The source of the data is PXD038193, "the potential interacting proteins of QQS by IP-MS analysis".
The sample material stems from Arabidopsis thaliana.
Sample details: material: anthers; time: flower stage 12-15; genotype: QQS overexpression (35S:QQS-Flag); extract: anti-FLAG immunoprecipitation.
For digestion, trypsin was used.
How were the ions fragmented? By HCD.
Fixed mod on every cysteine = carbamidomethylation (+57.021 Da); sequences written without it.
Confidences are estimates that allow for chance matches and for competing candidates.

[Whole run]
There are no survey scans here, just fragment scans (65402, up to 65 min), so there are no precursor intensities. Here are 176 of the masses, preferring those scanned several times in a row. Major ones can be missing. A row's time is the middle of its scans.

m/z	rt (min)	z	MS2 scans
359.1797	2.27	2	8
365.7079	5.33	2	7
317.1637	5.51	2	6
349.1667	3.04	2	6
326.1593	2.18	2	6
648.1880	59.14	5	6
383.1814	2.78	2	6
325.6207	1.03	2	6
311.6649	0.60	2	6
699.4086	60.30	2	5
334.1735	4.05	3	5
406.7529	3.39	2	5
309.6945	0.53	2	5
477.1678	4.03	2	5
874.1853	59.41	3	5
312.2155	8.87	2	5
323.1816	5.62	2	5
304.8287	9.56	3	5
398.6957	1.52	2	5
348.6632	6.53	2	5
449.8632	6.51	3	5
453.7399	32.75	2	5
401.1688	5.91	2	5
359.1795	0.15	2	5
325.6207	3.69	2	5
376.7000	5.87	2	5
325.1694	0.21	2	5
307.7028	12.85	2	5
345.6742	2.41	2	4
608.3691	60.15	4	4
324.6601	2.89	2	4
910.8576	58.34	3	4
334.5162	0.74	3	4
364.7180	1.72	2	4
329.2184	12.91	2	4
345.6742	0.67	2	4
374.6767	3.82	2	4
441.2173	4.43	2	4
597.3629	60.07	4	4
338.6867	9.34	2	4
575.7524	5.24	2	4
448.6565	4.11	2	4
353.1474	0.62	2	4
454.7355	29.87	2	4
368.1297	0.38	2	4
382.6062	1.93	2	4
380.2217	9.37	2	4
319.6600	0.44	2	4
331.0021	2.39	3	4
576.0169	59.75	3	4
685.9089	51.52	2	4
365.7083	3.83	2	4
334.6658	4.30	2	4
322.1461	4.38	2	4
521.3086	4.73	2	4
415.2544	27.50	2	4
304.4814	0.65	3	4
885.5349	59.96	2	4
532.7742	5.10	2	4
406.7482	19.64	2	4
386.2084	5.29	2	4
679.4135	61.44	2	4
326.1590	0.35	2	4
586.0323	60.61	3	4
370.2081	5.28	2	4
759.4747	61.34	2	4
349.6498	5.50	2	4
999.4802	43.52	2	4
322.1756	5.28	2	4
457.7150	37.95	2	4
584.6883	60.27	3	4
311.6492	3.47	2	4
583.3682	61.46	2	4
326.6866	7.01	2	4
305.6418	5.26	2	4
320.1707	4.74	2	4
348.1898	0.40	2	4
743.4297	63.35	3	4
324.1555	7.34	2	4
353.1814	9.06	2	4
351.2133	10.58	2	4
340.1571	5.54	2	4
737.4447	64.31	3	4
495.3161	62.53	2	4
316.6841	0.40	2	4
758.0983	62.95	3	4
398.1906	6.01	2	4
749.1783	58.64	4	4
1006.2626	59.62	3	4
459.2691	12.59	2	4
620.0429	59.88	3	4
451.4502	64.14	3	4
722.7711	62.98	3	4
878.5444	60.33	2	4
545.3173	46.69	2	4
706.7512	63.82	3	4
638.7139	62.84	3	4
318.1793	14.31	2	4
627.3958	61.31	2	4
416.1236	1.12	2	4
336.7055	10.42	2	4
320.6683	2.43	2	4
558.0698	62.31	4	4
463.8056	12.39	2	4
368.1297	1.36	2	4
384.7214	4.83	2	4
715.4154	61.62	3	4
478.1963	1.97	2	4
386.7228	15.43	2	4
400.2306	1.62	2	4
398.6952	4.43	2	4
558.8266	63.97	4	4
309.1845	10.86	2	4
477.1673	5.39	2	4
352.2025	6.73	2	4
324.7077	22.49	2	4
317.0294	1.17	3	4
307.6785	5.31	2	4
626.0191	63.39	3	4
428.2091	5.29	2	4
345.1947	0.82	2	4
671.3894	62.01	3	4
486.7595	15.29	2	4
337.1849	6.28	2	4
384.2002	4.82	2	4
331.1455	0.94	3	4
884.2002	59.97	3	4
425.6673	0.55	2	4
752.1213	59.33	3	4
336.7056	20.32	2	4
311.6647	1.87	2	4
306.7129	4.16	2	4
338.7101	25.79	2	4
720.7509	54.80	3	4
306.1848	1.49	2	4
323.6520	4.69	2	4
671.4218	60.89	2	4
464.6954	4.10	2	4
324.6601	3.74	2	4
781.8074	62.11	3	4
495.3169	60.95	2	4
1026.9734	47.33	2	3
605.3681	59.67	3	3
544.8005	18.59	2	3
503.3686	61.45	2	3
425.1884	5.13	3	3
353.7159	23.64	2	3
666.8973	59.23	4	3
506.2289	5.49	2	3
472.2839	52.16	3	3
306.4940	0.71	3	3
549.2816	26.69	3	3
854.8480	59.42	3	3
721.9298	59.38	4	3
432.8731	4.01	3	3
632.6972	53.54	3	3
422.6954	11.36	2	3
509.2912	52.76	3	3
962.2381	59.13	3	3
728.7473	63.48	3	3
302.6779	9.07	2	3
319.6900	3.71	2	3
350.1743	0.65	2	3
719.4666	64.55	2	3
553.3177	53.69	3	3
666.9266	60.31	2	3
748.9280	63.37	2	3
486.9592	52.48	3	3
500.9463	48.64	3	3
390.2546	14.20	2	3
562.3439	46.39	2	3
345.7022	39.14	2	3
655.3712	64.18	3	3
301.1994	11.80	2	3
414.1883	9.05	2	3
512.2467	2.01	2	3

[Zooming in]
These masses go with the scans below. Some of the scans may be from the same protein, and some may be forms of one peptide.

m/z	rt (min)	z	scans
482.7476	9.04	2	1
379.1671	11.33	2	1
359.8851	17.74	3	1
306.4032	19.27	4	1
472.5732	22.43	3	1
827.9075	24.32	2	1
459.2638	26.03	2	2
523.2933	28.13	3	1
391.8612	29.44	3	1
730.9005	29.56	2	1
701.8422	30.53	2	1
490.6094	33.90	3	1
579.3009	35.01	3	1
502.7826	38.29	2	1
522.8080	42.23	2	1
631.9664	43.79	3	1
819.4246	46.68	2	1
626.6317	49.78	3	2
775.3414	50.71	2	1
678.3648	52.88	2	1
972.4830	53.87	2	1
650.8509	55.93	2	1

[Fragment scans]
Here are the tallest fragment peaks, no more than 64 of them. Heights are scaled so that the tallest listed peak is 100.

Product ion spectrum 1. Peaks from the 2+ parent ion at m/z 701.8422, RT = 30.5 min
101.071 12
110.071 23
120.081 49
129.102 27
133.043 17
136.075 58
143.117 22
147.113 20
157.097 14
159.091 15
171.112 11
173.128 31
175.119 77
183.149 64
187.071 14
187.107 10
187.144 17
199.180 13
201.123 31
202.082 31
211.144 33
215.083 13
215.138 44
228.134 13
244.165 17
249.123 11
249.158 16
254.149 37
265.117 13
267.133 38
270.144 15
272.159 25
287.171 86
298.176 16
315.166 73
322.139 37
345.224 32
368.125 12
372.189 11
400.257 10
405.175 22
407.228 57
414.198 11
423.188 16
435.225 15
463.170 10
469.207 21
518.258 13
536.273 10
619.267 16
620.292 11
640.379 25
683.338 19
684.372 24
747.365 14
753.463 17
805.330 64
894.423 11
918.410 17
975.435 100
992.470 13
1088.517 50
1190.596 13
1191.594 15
Peak annotations:
175.119 y1 +R
619.267 y5
805.330 y7 +GE
918.410 y8 +L
975.435 y9 +G
1088.517 y10 +I
202.082 b3 +SGG
315.166 b4 +I
287.171 a4
228.134 internal GGI
Best candidate: SGGIIGLGEAEEDR (0.99)
Source protein: Biotin synthase, mitochondrial (BIO2, P54967)

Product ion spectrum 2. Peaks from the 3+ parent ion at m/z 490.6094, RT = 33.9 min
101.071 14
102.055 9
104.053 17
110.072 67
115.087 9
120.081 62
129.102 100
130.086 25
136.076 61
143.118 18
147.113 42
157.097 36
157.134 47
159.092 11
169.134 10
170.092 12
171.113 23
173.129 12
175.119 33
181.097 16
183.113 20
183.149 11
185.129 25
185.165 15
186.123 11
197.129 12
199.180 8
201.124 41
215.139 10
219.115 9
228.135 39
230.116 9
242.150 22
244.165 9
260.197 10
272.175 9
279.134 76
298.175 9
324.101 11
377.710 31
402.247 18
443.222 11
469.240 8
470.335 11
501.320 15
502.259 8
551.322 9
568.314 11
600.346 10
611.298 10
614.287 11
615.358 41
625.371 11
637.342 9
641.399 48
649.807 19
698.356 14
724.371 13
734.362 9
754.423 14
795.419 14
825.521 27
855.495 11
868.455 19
Peak annotations:
175.119 y1 +R
402.247 y3 +NL
501.320 y4 +V
615.358 y5 +N
298.175 b3 +TPV
469.240 b6 +GGG
568.314 b7 +V
181.097 b2-H2O
724.371 b9-H2O
171.113 a2
Best candidate: TPVGGGVSSLNVNLR (0.90)
Source protein: Isocitrate dehydrogenase [NAD] regulatory subunit 2, mitochondrial (IDH2, P93032)

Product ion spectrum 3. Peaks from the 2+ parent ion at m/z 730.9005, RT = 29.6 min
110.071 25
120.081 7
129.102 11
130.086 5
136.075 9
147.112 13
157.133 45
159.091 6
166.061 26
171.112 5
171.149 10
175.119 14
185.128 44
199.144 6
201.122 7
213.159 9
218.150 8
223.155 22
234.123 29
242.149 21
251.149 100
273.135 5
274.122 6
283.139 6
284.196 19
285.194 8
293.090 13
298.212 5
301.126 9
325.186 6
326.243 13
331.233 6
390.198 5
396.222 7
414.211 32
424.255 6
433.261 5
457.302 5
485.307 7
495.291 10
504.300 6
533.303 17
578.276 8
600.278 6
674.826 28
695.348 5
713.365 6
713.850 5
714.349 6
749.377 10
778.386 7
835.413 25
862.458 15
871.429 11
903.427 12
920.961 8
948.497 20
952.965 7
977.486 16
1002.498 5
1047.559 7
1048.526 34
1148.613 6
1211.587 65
Peak annotations: none
Best candidate: no peptide assigned
Seems to contain ions of: LHYADLTDASSLR/2 at m/z 731.37, with y1 175.119, b2 251.149, b3 414.211, y5 533.303, b5 600.278, b6 713.365, y7 749.377, y8 862.458, y9 977.486, y10 1048.526, y11 1211.587

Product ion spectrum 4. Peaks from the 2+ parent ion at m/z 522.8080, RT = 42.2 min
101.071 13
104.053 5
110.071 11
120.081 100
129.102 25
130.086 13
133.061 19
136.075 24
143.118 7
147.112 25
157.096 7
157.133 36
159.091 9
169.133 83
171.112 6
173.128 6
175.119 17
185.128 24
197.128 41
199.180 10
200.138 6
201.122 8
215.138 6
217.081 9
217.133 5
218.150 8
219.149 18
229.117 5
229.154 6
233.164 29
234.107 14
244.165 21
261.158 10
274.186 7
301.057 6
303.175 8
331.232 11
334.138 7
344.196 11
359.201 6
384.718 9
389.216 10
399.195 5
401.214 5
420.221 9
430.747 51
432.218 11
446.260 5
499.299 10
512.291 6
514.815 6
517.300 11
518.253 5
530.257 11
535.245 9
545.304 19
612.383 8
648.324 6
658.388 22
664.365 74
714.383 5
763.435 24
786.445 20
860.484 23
Peak annotations:
147.112 y1 +K
218.150 y2 +A
331.232 y3 +L
446.260 y4 +D
517.300 y5 +A
664.365 y6 +F
763.435 y7 +V
860.484 y8 +P
430.747 y8++
185.128 b2 +IA
714.383 b7
129.102 y1-H2O
130.086 y1-NH3
200.138 y2-H2O
201.122 y2-NH3
157.133 a2
334.138 internal FAD
344.196 internal PVF
530.257 internal PVFAD
120.081 immonium F
Best candidate: IAPVFADLAK (0.99)
Source protein: Thioredoxin H3 (TRX3, Q42403)

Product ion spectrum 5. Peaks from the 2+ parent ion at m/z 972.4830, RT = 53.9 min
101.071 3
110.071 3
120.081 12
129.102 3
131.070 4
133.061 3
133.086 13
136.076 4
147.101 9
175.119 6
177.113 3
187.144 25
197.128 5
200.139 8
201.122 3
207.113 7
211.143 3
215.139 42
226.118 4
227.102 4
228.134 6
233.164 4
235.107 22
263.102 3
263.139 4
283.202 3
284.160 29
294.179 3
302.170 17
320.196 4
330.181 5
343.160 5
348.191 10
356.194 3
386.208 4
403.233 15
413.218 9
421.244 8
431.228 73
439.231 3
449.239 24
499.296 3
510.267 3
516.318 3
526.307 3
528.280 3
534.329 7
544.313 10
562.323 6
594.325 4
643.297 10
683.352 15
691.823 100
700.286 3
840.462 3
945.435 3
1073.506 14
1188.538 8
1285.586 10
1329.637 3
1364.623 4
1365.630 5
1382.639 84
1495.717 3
Peak annotations:
175.119 y1 +R
439.231 y3 +TY
683.352 y5 +LM
1073.506 y9
1188.538 y10 +D
1285.586 y11 +P
643.297 y11++
1382.639 y12 +P
691.823 y12++
1495.717 y13 +I
215.139 b2 +TI
302.170 b3 +S
449.239 b4 +F
562.323 b5 +I
1364.623 y12-H2O
197.128 b2-H2O
284.160 b3-H2O
431.228 b4-H2O
544.313 b5-H2O
187.144 a2
421.244 a4
534.329 a5
201.122 internal IS
207.113 internal SF-CO
211.143 internal IP
235.107 internal SF
263.102 internal FD
330.181 internal ISF-H2O
348.191 internal ISF
120.081 immonium F
136.076 immonium Y
1365.630 y12-H2O isotope
Best candidate: TISFIPPDGAFDLMTYR (0.99)
Source protein: AP-1 complex subunit mu-2 (AP1M2, O22715)

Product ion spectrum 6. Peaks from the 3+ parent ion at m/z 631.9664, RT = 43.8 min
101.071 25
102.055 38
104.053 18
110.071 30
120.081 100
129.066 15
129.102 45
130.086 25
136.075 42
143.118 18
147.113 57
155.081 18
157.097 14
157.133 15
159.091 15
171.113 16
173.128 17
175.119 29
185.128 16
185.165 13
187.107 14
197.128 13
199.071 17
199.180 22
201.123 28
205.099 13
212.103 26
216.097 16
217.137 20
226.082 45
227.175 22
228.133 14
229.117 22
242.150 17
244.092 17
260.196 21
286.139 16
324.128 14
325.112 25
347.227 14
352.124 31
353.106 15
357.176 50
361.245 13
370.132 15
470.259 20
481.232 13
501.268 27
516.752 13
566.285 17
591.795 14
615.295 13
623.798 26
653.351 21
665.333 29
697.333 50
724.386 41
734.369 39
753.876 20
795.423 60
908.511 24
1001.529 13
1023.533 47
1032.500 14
Peak annotations:
147.113 y1 +K
260.196 y2 +L
347.227 y3 +S
481.232 y8++
1032.500 y9 +A
516.752 y9++
566.285 y10++ +V
623.798 y11++ +D
697.333 y12++ +F
753.876 y13++ +L
244.092 b2 +EN
129.102 y1-H2O
130.086 y1-NH3
591.795 y11-CH4SO++
665.333 y12-CH4SO++
226.082 b2-H2O
370.132 b4-H2O
102.055 a1
216.097 a2
286.139 internal DVA
104.053 immonium M
110.071 immonium H
120.081 immonium F
Best candidate: ENGSLFDVAHM[Oxidation]CGLSLK (0.99)
Source protein: Aminomethyltransferase, mitochondrial (GDCST, O65396)

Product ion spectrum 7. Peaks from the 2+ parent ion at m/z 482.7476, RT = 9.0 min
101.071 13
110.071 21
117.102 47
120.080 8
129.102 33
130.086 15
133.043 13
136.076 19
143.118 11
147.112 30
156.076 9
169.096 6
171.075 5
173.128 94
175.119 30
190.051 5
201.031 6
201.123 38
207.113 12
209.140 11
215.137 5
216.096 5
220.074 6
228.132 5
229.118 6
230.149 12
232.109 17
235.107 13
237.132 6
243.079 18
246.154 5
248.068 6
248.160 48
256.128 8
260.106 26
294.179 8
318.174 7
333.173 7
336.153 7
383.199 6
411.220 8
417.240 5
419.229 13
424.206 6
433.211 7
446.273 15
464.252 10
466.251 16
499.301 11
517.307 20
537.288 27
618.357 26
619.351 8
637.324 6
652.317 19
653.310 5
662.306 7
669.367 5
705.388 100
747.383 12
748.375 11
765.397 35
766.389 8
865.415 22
Peak annotations:
175.119 y1 +R
246.154 y2 +A
446.273 y4 +SI
517.307 y5 +A
618.357 y6 +T
705.388 y7 +S
865.415 y8 +C
433.211 y8++
260.106 b2 +VC
499.301 y5-H2O
424.206 y8-H2O++
232.109 a2
133.043 immonium C(cam)
Best candidate: VCSTASIAR (0.99)
Source protein: 26S proteasome non-ATPase regulatory subunit 3 homolog B (RPN3B, Q9LQR8)

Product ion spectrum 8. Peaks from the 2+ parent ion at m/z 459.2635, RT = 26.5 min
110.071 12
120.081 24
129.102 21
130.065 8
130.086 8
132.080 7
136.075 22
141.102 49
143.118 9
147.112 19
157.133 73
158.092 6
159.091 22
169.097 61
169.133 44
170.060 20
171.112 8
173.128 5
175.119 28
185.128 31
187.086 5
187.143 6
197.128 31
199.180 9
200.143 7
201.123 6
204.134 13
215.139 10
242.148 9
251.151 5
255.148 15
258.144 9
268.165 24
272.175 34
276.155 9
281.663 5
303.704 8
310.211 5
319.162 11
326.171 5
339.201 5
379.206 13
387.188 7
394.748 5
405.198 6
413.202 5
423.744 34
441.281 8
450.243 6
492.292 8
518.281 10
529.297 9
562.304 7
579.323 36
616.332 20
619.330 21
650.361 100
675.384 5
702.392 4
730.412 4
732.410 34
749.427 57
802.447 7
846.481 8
Peak annotations:
175.119 y1 +R
379.206 y3 +GF
492.292 y4 +L
579.323 y5 +S
650.361 y6 +A
749.427 y7 +V
846.481 y8 +P
423.744 y8++
169.097 b2 +AP
268.165 b3 +V
339.201 b4 +A
158.092 y1-NH3
141.102 a2
143.118 internal VA-CO
169.133 internal PV-CO
171.112 internal VA
173.128 internal SL-CO
197.128 internal PV
201.123 internal SL
258.144 internal VAS
120.081 immonium F
Best candidate: APVASLGFR (0.99)
Source protein: 26S proteasome non-ATPase regulatory subunit 3 homolog B (RPN3B, Q9LQR8)

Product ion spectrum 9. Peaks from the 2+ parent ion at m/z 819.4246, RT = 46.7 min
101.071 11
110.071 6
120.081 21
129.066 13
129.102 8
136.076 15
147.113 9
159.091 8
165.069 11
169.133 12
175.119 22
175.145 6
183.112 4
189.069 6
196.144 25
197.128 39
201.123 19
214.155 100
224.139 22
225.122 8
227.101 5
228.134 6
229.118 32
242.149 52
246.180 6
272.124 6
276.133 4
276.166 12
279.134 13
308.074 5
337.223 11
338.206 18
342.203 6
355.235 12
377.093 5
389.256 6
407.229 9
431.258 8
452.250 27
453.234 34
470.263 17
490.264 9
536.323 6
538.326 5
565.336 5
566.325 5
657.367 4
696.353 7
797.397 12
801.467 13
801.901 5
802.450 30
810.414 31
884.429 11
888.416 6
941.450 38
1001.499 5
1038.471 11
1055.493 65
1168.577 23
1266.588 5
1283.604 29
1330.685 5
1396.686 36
Peak annotations:
175.119 y1 +R
276.166 y2 +T
536.323 y4 +FL
696.353 y5 +C
797.397 y6 +T
884.429 y7 +S
941.450 y8 +G
1055.493 y9 +N
1168.577 y10 +I
1283.604 y11 +D
1396.686 y12 +L
242.149 b2 +QI
355.235 b3 +L
470.263 b4 +D
1038.471 y9-NH3
1266.588 y11-NH3
224.139 b2-H2O
225.122 b2-NH3
337.223 b3-H2O
338.206 b3-NH3
452.250 b4-H2O
453.234 b4-NH3
565.336 b5-H2O
101.071 a1
214.155 a2
810.414 parent-H2O++
201.123 internal LD-CO
228.134 internal IN
229.118 internal LD
342.203 internal ILD
120.081 immonium F
Best candidate: QILDINGSTCFLTR (0.90)
Source protein: Aminomethyltransferase, mitochondrial (GDCST, O65396)

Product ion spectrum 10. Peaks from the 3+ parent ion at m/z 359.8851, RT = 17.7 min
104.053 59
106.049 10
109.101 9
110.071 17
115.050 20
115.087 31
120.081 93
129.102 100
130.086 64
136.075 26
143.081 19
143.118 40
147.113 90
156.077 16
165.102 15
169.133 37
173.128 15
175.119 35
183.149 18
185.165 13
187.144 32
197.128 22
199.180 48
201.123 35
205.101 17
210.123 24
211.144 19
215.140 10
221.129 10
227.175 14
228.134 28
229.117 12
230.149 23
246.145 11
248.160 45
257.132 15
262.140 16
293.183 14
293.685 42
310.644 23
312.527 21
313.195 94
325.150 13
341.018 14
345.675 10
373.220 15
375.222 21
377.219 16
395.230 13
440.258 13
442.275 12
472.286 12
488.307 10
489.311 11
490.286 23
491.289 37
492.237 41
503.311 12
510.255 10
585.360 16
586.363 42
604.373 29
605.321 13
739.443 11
Peak annotations:
147.113 y1 +K
248.160 y2 +T
739.443 y6
312.527 y8+++ +PV
143.081 b2 +AA
129.102 y1-H2O
130.086 y1-NH3
230.149 y2-H2O
115.087 a2
110.071 immonium H
Best candidate: AAPVLQHLTK (0.55) or TLLYPGAITK via the M+1 peak (0.20)
Source protein: Aminomethyltransferase, mitochondrial (GDCST, O65396), if the peptide is right

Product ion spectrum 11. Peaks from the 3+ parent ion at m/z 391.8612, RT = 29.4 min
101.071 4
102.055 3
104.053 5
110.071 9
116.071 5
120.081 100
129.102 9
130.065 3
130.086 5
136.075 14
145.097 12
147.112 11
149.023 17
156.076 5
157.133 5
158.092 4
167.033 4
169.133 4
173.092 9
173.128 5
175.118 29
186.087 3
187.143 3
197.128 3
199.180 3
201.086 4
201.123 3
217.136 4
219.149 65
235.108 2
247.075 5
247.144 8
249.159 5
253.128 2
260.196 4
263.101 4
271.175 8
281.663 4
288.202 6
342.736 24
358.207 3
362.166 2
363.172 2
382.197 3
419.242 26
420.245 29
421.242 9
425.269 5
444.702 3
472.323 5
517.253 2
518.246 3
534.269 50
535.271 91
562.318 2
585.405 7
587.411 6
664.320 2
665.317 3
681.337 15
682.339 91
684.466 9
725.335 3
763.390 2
Peak annotations: none
Best candidate: no confident match

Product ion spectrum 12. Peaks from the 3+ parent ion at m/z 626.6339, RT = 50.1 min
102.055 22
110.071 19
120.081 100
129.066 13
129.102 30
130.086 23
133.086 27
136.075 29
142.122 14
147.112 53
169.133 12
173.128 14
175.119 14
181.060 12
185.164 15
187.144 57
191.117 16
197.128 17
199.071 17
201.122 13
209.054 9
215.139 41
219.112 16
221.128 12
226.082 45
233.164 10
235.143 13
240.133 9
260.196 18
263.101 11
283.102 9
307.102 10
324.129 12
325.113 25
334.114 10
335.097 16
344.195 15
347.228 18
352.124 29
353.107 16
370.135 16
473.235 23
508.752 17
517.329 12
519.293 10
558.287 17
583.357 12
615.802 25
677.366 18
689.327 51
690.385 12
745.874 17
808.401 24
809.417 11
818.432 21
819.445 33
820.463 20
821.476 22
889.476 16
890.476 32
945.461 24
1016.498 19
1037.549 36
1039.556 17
Against scan 6, this peptide measures about 16.00 Da lighter. Recurring here: that scan's y1, y2 and y3. Moved by the same mass, divided by the ion's charge: scan 6's y8++ to 473.235, y9 to 1016.498, y9++ to 508.752, y10++ to 558.287, y11++ to 615.802.
Peak annotations:
147.112 y1 +K
260.196 y2 +L
347.228 y3 +S
517.329 y5 +GL
677.366 y6 +C
808.401 y7 +M
945.461 y8 +H
473.235 y8++
1016.498 y9 +A
508.752 y9++
558.287 y10++ +V
615.802 y11++ +D
745.874 y13++ +LF
129.102 y1-H2O
130.086 y1-NH3
226.082 b2-H2O
283.102 b3-H2O
370.135 b4-H2O
102.055 a1
173.128 internal SL-CO
201.122 internal SL
263.101 internal FD
110.071 immonium H
120.081 immonium F
Best candidate: ENGSLFDVAHMCGLSLK (0.99)
Source protein: Aminomethyltransferase, mitochondrial (GDCST, O65396)

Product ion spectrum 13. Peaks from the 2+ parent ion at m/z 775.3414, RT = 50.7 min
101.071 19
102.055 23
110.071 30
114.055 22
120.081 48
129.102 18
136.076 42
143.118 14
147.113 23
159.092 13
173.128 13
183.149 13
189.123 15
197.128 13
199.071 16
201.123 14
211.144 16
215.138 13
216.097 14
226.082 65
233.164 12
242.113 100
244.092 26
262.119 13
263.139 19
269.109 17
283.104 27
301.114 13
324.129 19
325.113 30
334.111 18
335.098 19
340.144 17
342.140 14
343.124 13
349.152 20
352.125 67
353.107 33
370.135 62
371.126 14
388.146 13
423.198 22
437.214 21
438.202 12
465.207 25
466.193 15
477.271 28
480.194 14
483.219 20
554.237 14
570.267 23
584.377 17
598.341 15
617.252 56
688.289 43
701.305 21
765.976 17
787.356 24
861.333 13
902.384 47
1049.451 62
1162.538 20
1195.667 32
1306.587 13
Against scan 12, this peptide measures about 328.21 Da lighter. Moved by the same mass: scan 12's y5 to 189.123 (y2 here), y6 to 349.152 (y3 here), y7 to 480.194 (y4 here), y8 to 617.252 (y5 here), y9 to 688.289 (y6 here).
Peak annotations:
189.123 y2 +GL
349.152 y3 +C
480.194 y4 +M
617.252 y5 +H
688.289 y6 +A
787.356 y7 +V
902.384 y8 +D
1049.451 y9 +F
1162.538 y10 +L
1306.587 y12 +GS
244.092 b2 +EN
301.114 b3 +G
388.146 b4 +S
226.082 b2-H2O
283.104 b3-H2O
370.135 b4-H2O
483.219 b5-H2O
102.055 a1
216.097 a2
173.128 internal SL-CO
201.123 internal SL
340.144 internal AHM
423.198 internal DVAH
110.071 immonium H
120.081 immonium F
Best candidate: ENGSLFDVAHMCGL (0.99)
Source protein: Aminomethyltransferase, mitochondrial (GDCST, O65396)

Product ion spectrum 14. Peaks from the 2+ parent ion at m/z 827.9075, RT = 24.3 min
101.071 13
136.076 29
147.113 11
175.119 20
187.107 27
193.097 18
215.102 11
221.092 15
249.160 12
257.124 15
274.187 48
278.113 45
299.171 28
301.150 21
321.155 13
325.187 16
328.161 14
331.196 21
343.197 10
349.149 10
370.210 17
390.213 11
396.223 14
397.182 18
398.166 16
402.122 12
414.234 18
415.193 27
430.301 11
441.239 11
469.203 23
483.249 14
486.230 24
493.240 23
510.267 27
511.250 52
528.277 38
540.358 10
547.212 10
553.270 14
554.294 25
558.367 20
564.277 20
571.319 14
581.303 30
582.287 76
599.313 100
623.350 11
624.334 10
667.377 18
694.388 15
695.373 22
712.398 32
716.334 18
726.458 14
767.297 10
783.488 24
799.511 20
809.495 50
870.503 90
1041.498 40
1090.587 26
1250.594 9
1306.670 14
Peak annotations:
147.113 y1 +K
430.301 y4 +GII
870.503 y8
1090.587 y10 +GY
1306.670 y12 +SE
221.092 b2 +GY
278.113 b3 +G
349.149 b4 +A
547.212 b6-H2O
767.297 b8-H2O
193.097 a2
321.155 a4
299.171 internal QGI
101.071 immonium Q
136.076 immonium Y
Best candidate: GYGASEGYPSQQGIIK (0.99)
Source protein: Alpha/beta hydrolase domain-containing protein WAV2 (WAV2, Q8RXP6)

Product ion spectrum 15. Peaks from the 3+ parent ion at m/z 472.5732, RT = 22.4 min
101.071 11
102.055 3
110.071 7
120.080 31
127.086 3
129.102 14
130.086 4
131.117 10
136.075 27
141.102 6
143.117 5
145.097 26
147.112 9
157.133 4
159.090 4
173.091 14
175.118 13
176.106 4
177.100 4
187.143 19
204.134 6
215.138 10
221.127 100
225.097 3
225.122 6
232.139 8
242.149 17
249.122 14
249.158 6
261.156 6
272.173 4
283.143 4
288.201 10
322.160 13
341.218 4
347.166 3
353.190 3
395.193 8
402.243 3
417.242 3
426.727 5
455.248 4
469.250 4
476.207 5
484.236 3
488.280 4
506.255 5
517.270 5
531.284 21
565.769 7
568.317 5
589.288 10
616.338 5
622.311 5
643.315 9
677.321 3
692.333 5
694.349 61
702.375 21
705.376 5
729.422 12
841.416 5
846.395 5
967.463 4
Peak annotations:
147.112 y1 +K
204.134 y2 +G
261.156 y3 +G
469.250 y5 +AH
568.317 y6 +V
705.376 y7 +H
353.190 y7++
426.727 y8++ +F
967.463 y9 +D
484.236 y9++
565.769 y10++ +Y
622.311 y11++ +L
173.091 b2 +TA
129.102 y1-H2O
130.086 y1-NH3
145.097 a2
110.071 immonium H
120.080 immonium F
136.075 immonium Y
Best candidate: TALYDFHVAHGGK (0.99)
Source protein: Aminomethyltransferase, mitochondrial (GDCST, O65396)

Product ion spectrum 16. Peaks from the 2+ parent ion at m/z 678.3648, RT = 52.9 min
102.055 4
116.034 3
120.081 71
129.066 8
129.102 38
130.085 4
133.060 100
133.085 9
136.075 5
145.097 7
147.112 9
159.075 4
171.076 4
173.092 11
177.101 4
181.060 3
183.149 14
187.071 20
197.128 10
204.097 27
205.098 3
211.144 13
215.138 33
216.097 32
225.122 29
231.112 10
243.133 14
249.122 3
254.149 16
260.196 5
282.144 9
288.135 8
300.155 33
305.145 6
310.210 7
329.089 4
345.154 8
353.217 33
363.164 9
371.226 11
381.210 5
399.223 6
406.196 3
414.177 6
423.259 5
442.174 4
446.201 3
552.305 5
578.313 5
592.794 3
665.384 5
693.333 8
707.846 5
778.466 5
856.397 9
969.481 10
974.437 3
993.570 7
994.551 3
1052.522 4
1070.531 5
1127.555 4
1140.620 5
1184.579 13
Peak annotations:
147.112 y1 +K
260.196 y2 +I
423.259 y3 +Y
552.305 y4 +E
665.384 y5 +L
778.466 y6 +I
1140.620 y9 +FSQ
216.097 b2 +TN
363.164 b3 +F
129.102 y1-H2O
130.085 y1-NH3
345.154 b3-H2O
406.196 internal LEY
102.055 immonium E
120.081 immonium F
136.075 immonium Y
Best candidate: TNFSQILEYIK (0.99)
Source protein: Biotin synthase, mitochondrial (BIO2, P54967)

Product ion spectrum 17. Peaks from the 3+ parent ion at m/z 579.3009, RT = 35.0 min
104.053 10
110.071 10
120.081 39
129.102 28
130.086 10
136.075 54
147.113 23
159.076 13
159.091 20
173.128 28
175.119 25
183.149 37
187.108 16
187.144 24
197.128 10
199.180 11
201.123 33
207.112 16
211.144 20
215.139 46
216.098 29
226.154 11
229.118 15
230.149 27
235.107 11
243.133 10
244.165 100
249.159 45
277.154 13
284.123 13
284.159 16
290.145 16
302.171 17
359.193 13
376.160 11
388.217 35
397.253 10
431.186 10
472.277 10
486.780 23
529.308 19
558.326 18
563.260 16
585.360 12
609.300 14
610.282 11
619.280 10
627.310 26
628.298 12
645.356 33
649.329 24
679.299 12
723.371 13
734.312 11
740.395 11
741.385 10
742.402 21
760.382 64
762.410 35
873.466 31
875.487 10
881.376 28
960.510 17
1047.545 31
Peak annotations: none
Best candidate: none found

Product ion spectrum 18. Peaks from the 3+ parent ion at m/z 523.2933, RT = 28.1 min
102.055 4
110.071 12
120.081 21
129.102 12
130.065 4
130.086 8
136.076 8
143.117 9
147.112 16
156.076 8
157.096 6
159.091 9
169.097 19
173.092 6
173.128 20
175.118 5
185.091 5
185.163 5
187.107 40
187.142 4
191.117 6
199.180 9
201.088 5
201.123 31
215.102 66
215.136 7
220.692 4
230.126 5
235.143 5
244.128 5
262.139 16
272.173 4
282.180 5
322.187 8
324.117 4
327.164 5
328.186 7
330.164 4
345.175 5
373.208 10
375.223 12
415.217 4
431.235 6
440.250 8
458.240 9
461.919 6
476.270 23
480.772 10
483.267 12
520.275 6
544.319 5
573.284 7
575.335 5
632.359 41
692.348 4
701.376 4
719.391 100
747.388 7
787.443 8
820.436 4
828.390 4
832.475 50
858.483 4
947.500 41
Peak annotations: none
Best candidate: unidentified
Seems to contain ions of: VDISGVTLDK/2 at m/z 523.79, with y1 147.112, b2 215.102, y2 262.139, b3 328.186, y3 375.223, b4 415.217, y4 476.270, y6 632.359, y7 719.391, y8 832.475, y9 947.500

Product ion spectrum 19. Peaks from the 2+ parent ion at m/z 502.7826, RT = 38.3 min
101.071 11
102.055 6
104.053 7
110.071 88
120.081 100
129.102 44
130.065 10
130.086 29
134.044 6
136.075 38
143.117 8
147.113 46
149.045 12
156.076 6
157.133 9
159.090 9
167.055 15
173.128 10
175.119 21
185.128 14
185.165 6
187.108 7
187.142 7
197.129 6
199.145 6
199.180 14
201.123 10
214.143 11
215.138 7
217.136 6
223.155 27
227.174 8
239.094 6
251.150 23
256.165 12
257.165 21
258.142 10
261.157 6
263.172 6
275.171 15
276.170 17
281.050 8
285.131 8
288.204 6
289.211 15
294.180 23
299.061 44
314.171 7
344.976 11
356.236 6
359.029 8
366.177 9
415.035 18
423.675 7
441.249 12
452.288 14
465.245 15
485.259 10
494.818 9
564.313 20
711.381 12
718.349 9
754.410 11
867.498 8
Peak annotations:
147.113 y1 +K
294.180 y2 +F
441.249 y3 +F
754.410 y6 +DVV
867.498 y7 +L
251.150 b2 +HL
366.177 b3 +D
465.245 b4 +V
564.313 b5 +V
711.381 b6 +F
129.102 y1-H2O
130.086 y1-NH3
276.170 y2-H2O
223.155 a2
199.145 internal VV
314.171 internal DVV
110.071 immonium H
120.081 immonium F
Best candidate: HLDVVFFK (0.99)
Source protein: Thioredoxin H3 (TRX3, Q42403)

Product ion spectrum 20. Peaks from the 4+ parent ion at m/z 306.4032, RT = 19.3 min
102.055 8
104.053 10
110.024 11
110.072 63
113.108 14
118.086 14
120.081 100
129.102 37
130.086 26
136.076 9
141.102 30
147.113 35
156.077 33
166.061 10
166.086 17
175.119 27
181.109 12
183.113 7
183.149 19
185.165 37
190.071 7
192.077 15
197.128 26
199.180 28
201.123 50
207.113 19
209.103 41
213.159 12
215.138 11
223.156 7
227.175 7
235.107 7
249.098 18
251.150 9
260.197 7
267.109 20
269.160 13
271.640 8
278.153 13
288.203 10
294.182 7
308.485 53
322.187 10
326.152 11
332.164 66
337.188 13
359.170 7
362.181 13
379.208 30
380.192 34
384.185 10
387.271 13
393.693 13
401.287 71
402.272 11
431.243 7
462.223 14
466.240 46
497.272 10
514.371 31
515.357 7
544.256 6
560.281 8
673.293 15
Peak annotations:
147.113 y1 +K
278.153 y2 +M
544.256 y4 +EH
673.293 y5 +E
393.693 y6++ +I
462.223 y7++ +H
308.485 y7+++
332.164 y8+++ +A
129.102 y1-H2O
130.086 y1-NH3
201.123 a2
322.187 internal LAH
362.181 internal HIE-H2O
380.192 internal HIE
102.055 immonium E
104.053 immonium M
110.072 immonium H
Best candidate: DLAHIEEHMK (0.99)
Source protein: Aminomethyltransferase, mitochondrial (GDCST, O65396)

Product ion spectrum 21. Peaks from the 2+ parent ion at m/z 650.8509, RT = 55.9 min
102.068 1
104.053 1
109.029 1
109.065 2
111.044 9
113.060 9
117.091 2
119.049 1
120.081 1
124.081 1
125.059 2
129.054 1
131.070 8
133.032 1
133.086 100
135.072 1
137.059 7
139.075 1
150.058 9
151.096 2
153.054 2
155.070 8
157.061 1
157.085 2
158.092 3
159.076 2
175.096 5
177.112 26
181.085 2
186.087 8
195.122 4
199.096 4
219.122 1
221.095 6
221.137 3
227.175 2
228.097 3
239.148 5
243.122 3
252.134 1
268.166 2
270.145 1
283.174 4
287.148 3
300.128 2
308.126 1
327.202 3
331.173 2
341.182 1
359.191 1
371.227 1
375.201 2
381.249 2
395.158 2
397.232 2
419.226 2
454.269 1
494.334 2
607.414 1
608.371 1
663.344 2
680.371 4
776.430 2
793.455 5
Peak annotations:
150.058 y1 +M
221.095 y2 +A
308.126 y3 +S
395.158 y4 +S
186.087 b2 +NA
300.128 b3 +N
680.371 b7
793.455 b8 +L
663.344 b7-NH3
776.430 b8-NH3
158.092 a2
104.053 immonium M
Best candidate: NANPVALLLSSAM (0.99)
Source protein: Isocitrate dehydrogenase [NAD] regulatory subunit 2, mitochondrial (IDH2, P93032)

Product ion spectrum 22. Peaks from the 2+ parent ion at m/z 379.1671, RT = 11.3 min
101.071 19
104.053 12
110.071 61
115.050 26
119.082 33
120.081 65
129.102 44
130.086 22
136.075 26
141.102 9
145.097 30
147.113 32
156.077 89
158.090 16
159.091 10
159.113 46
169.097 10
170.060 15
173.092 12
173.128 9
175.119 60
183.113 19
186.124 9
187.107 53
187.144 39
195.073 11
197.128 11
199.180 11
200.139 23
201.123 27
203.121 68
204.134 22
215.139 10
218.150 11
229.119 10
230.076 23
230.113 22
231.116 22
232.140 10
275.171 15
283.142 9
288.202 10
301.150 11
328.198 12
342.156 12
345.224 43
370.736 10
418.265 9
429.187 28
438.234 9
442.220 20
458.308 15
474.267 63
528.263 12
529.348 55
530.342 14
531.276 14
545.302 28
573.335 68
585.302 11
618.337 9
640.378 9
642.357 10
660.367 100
Peak annotations:
156.077 y1 +H
342.156 y2 +W
429.187 y3 +S
528.263 y4 +V
115.050 b2 +GG
230.076 b3 +D
110.071 immonium H
159.091 immonium W
Best candidate: GGDVSWH (0.55)
Source protein: Aminomethyltransferase, mitochondrial (GDCST, O65396), if the peptide is right

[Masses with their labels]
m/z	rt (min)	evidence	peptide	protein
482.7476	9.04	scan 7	VCSTASIAR	RPN3B
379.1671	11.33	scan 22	GGDVSWH (uncertain)	GDCST, if the peptide is right
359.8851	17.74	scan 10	AAPVLQHLTK (uncertain)	GDCST, if the peptide is right
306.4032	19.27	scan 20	DLAHIEEHMK	GDCST
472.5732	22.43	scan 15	TALYDFHVAHGGK	GDCST
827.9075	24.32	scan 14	GYGASEGYPSQQGIIK	WAV2
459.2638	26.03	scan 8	APVASLGFR	RPN3B
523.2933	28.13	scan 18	unknown	-
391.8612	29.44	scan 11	unknown	-
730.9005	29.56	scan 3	unknown	-
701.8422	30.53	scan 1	SGGIIGLGEAEEDR	BIO2
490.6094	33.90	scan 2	TPVGGGVSSLNVNLR	IDH2
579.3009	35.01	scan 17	unknown	-
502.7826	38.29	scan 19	HLDVVFFK	TRX3
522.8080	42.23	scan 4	IAPVFADLAK	TRX3
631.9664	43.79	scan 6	ENGSLFDVAHM[Oxidation]CGLSLK	GDCST
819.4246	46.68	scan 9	QILDINGSTCFLTR	GDCST
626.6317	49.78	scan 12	ENGSLFDVAHMCGLSLK	GDCST
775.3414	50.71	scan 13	ENGSLFDVAHMCGL	GDCST
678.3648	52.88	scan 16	TNFSQILEYIK	BIO2
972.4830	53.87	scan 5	TISFIPPDGAFDLMTYR	AP1M2
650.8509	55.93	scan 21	NANPVALLLSSAM	IDH2

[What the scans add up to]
- Scans 1 and 16: 2 peptides of Biotin synthase, mitochondrial (BIO2, P54967). These scans cover residues 151-161 and 232-245 of its 378 residues.
- Scans 2 and 21: 2 peptides of Isocitrate dehydrogenase [NAD] regulatory subunit 2, mitochondrial (IDH2, P93032). These scans cover residues 102-116 and 305-317 of its 367 residues.
- Scans 4 and 19: 2 peptides of Thioredoxin H3 (TRX3, Q42403). These scans cover residues 45-54 and 56-63 of its 118 residues.
- Scans 6, 9, 12, 13, 15 and 20: 5 peptides of Aminomethyltransferase, mitochondrial (GDCST, O65396). These scans cover residues 39-51, 77-93, 155-164 and 212-225 of its 408 residues. Scans 10 and 22 may belong here too.
- Scans 7 and 8: 2 peptides of 26S proteasome non-ATPase regulatory subunit 3 homolog B (RPN3B, Q9LQR8). These scans cover residues 139-147 and 269-277 of its 487 residues.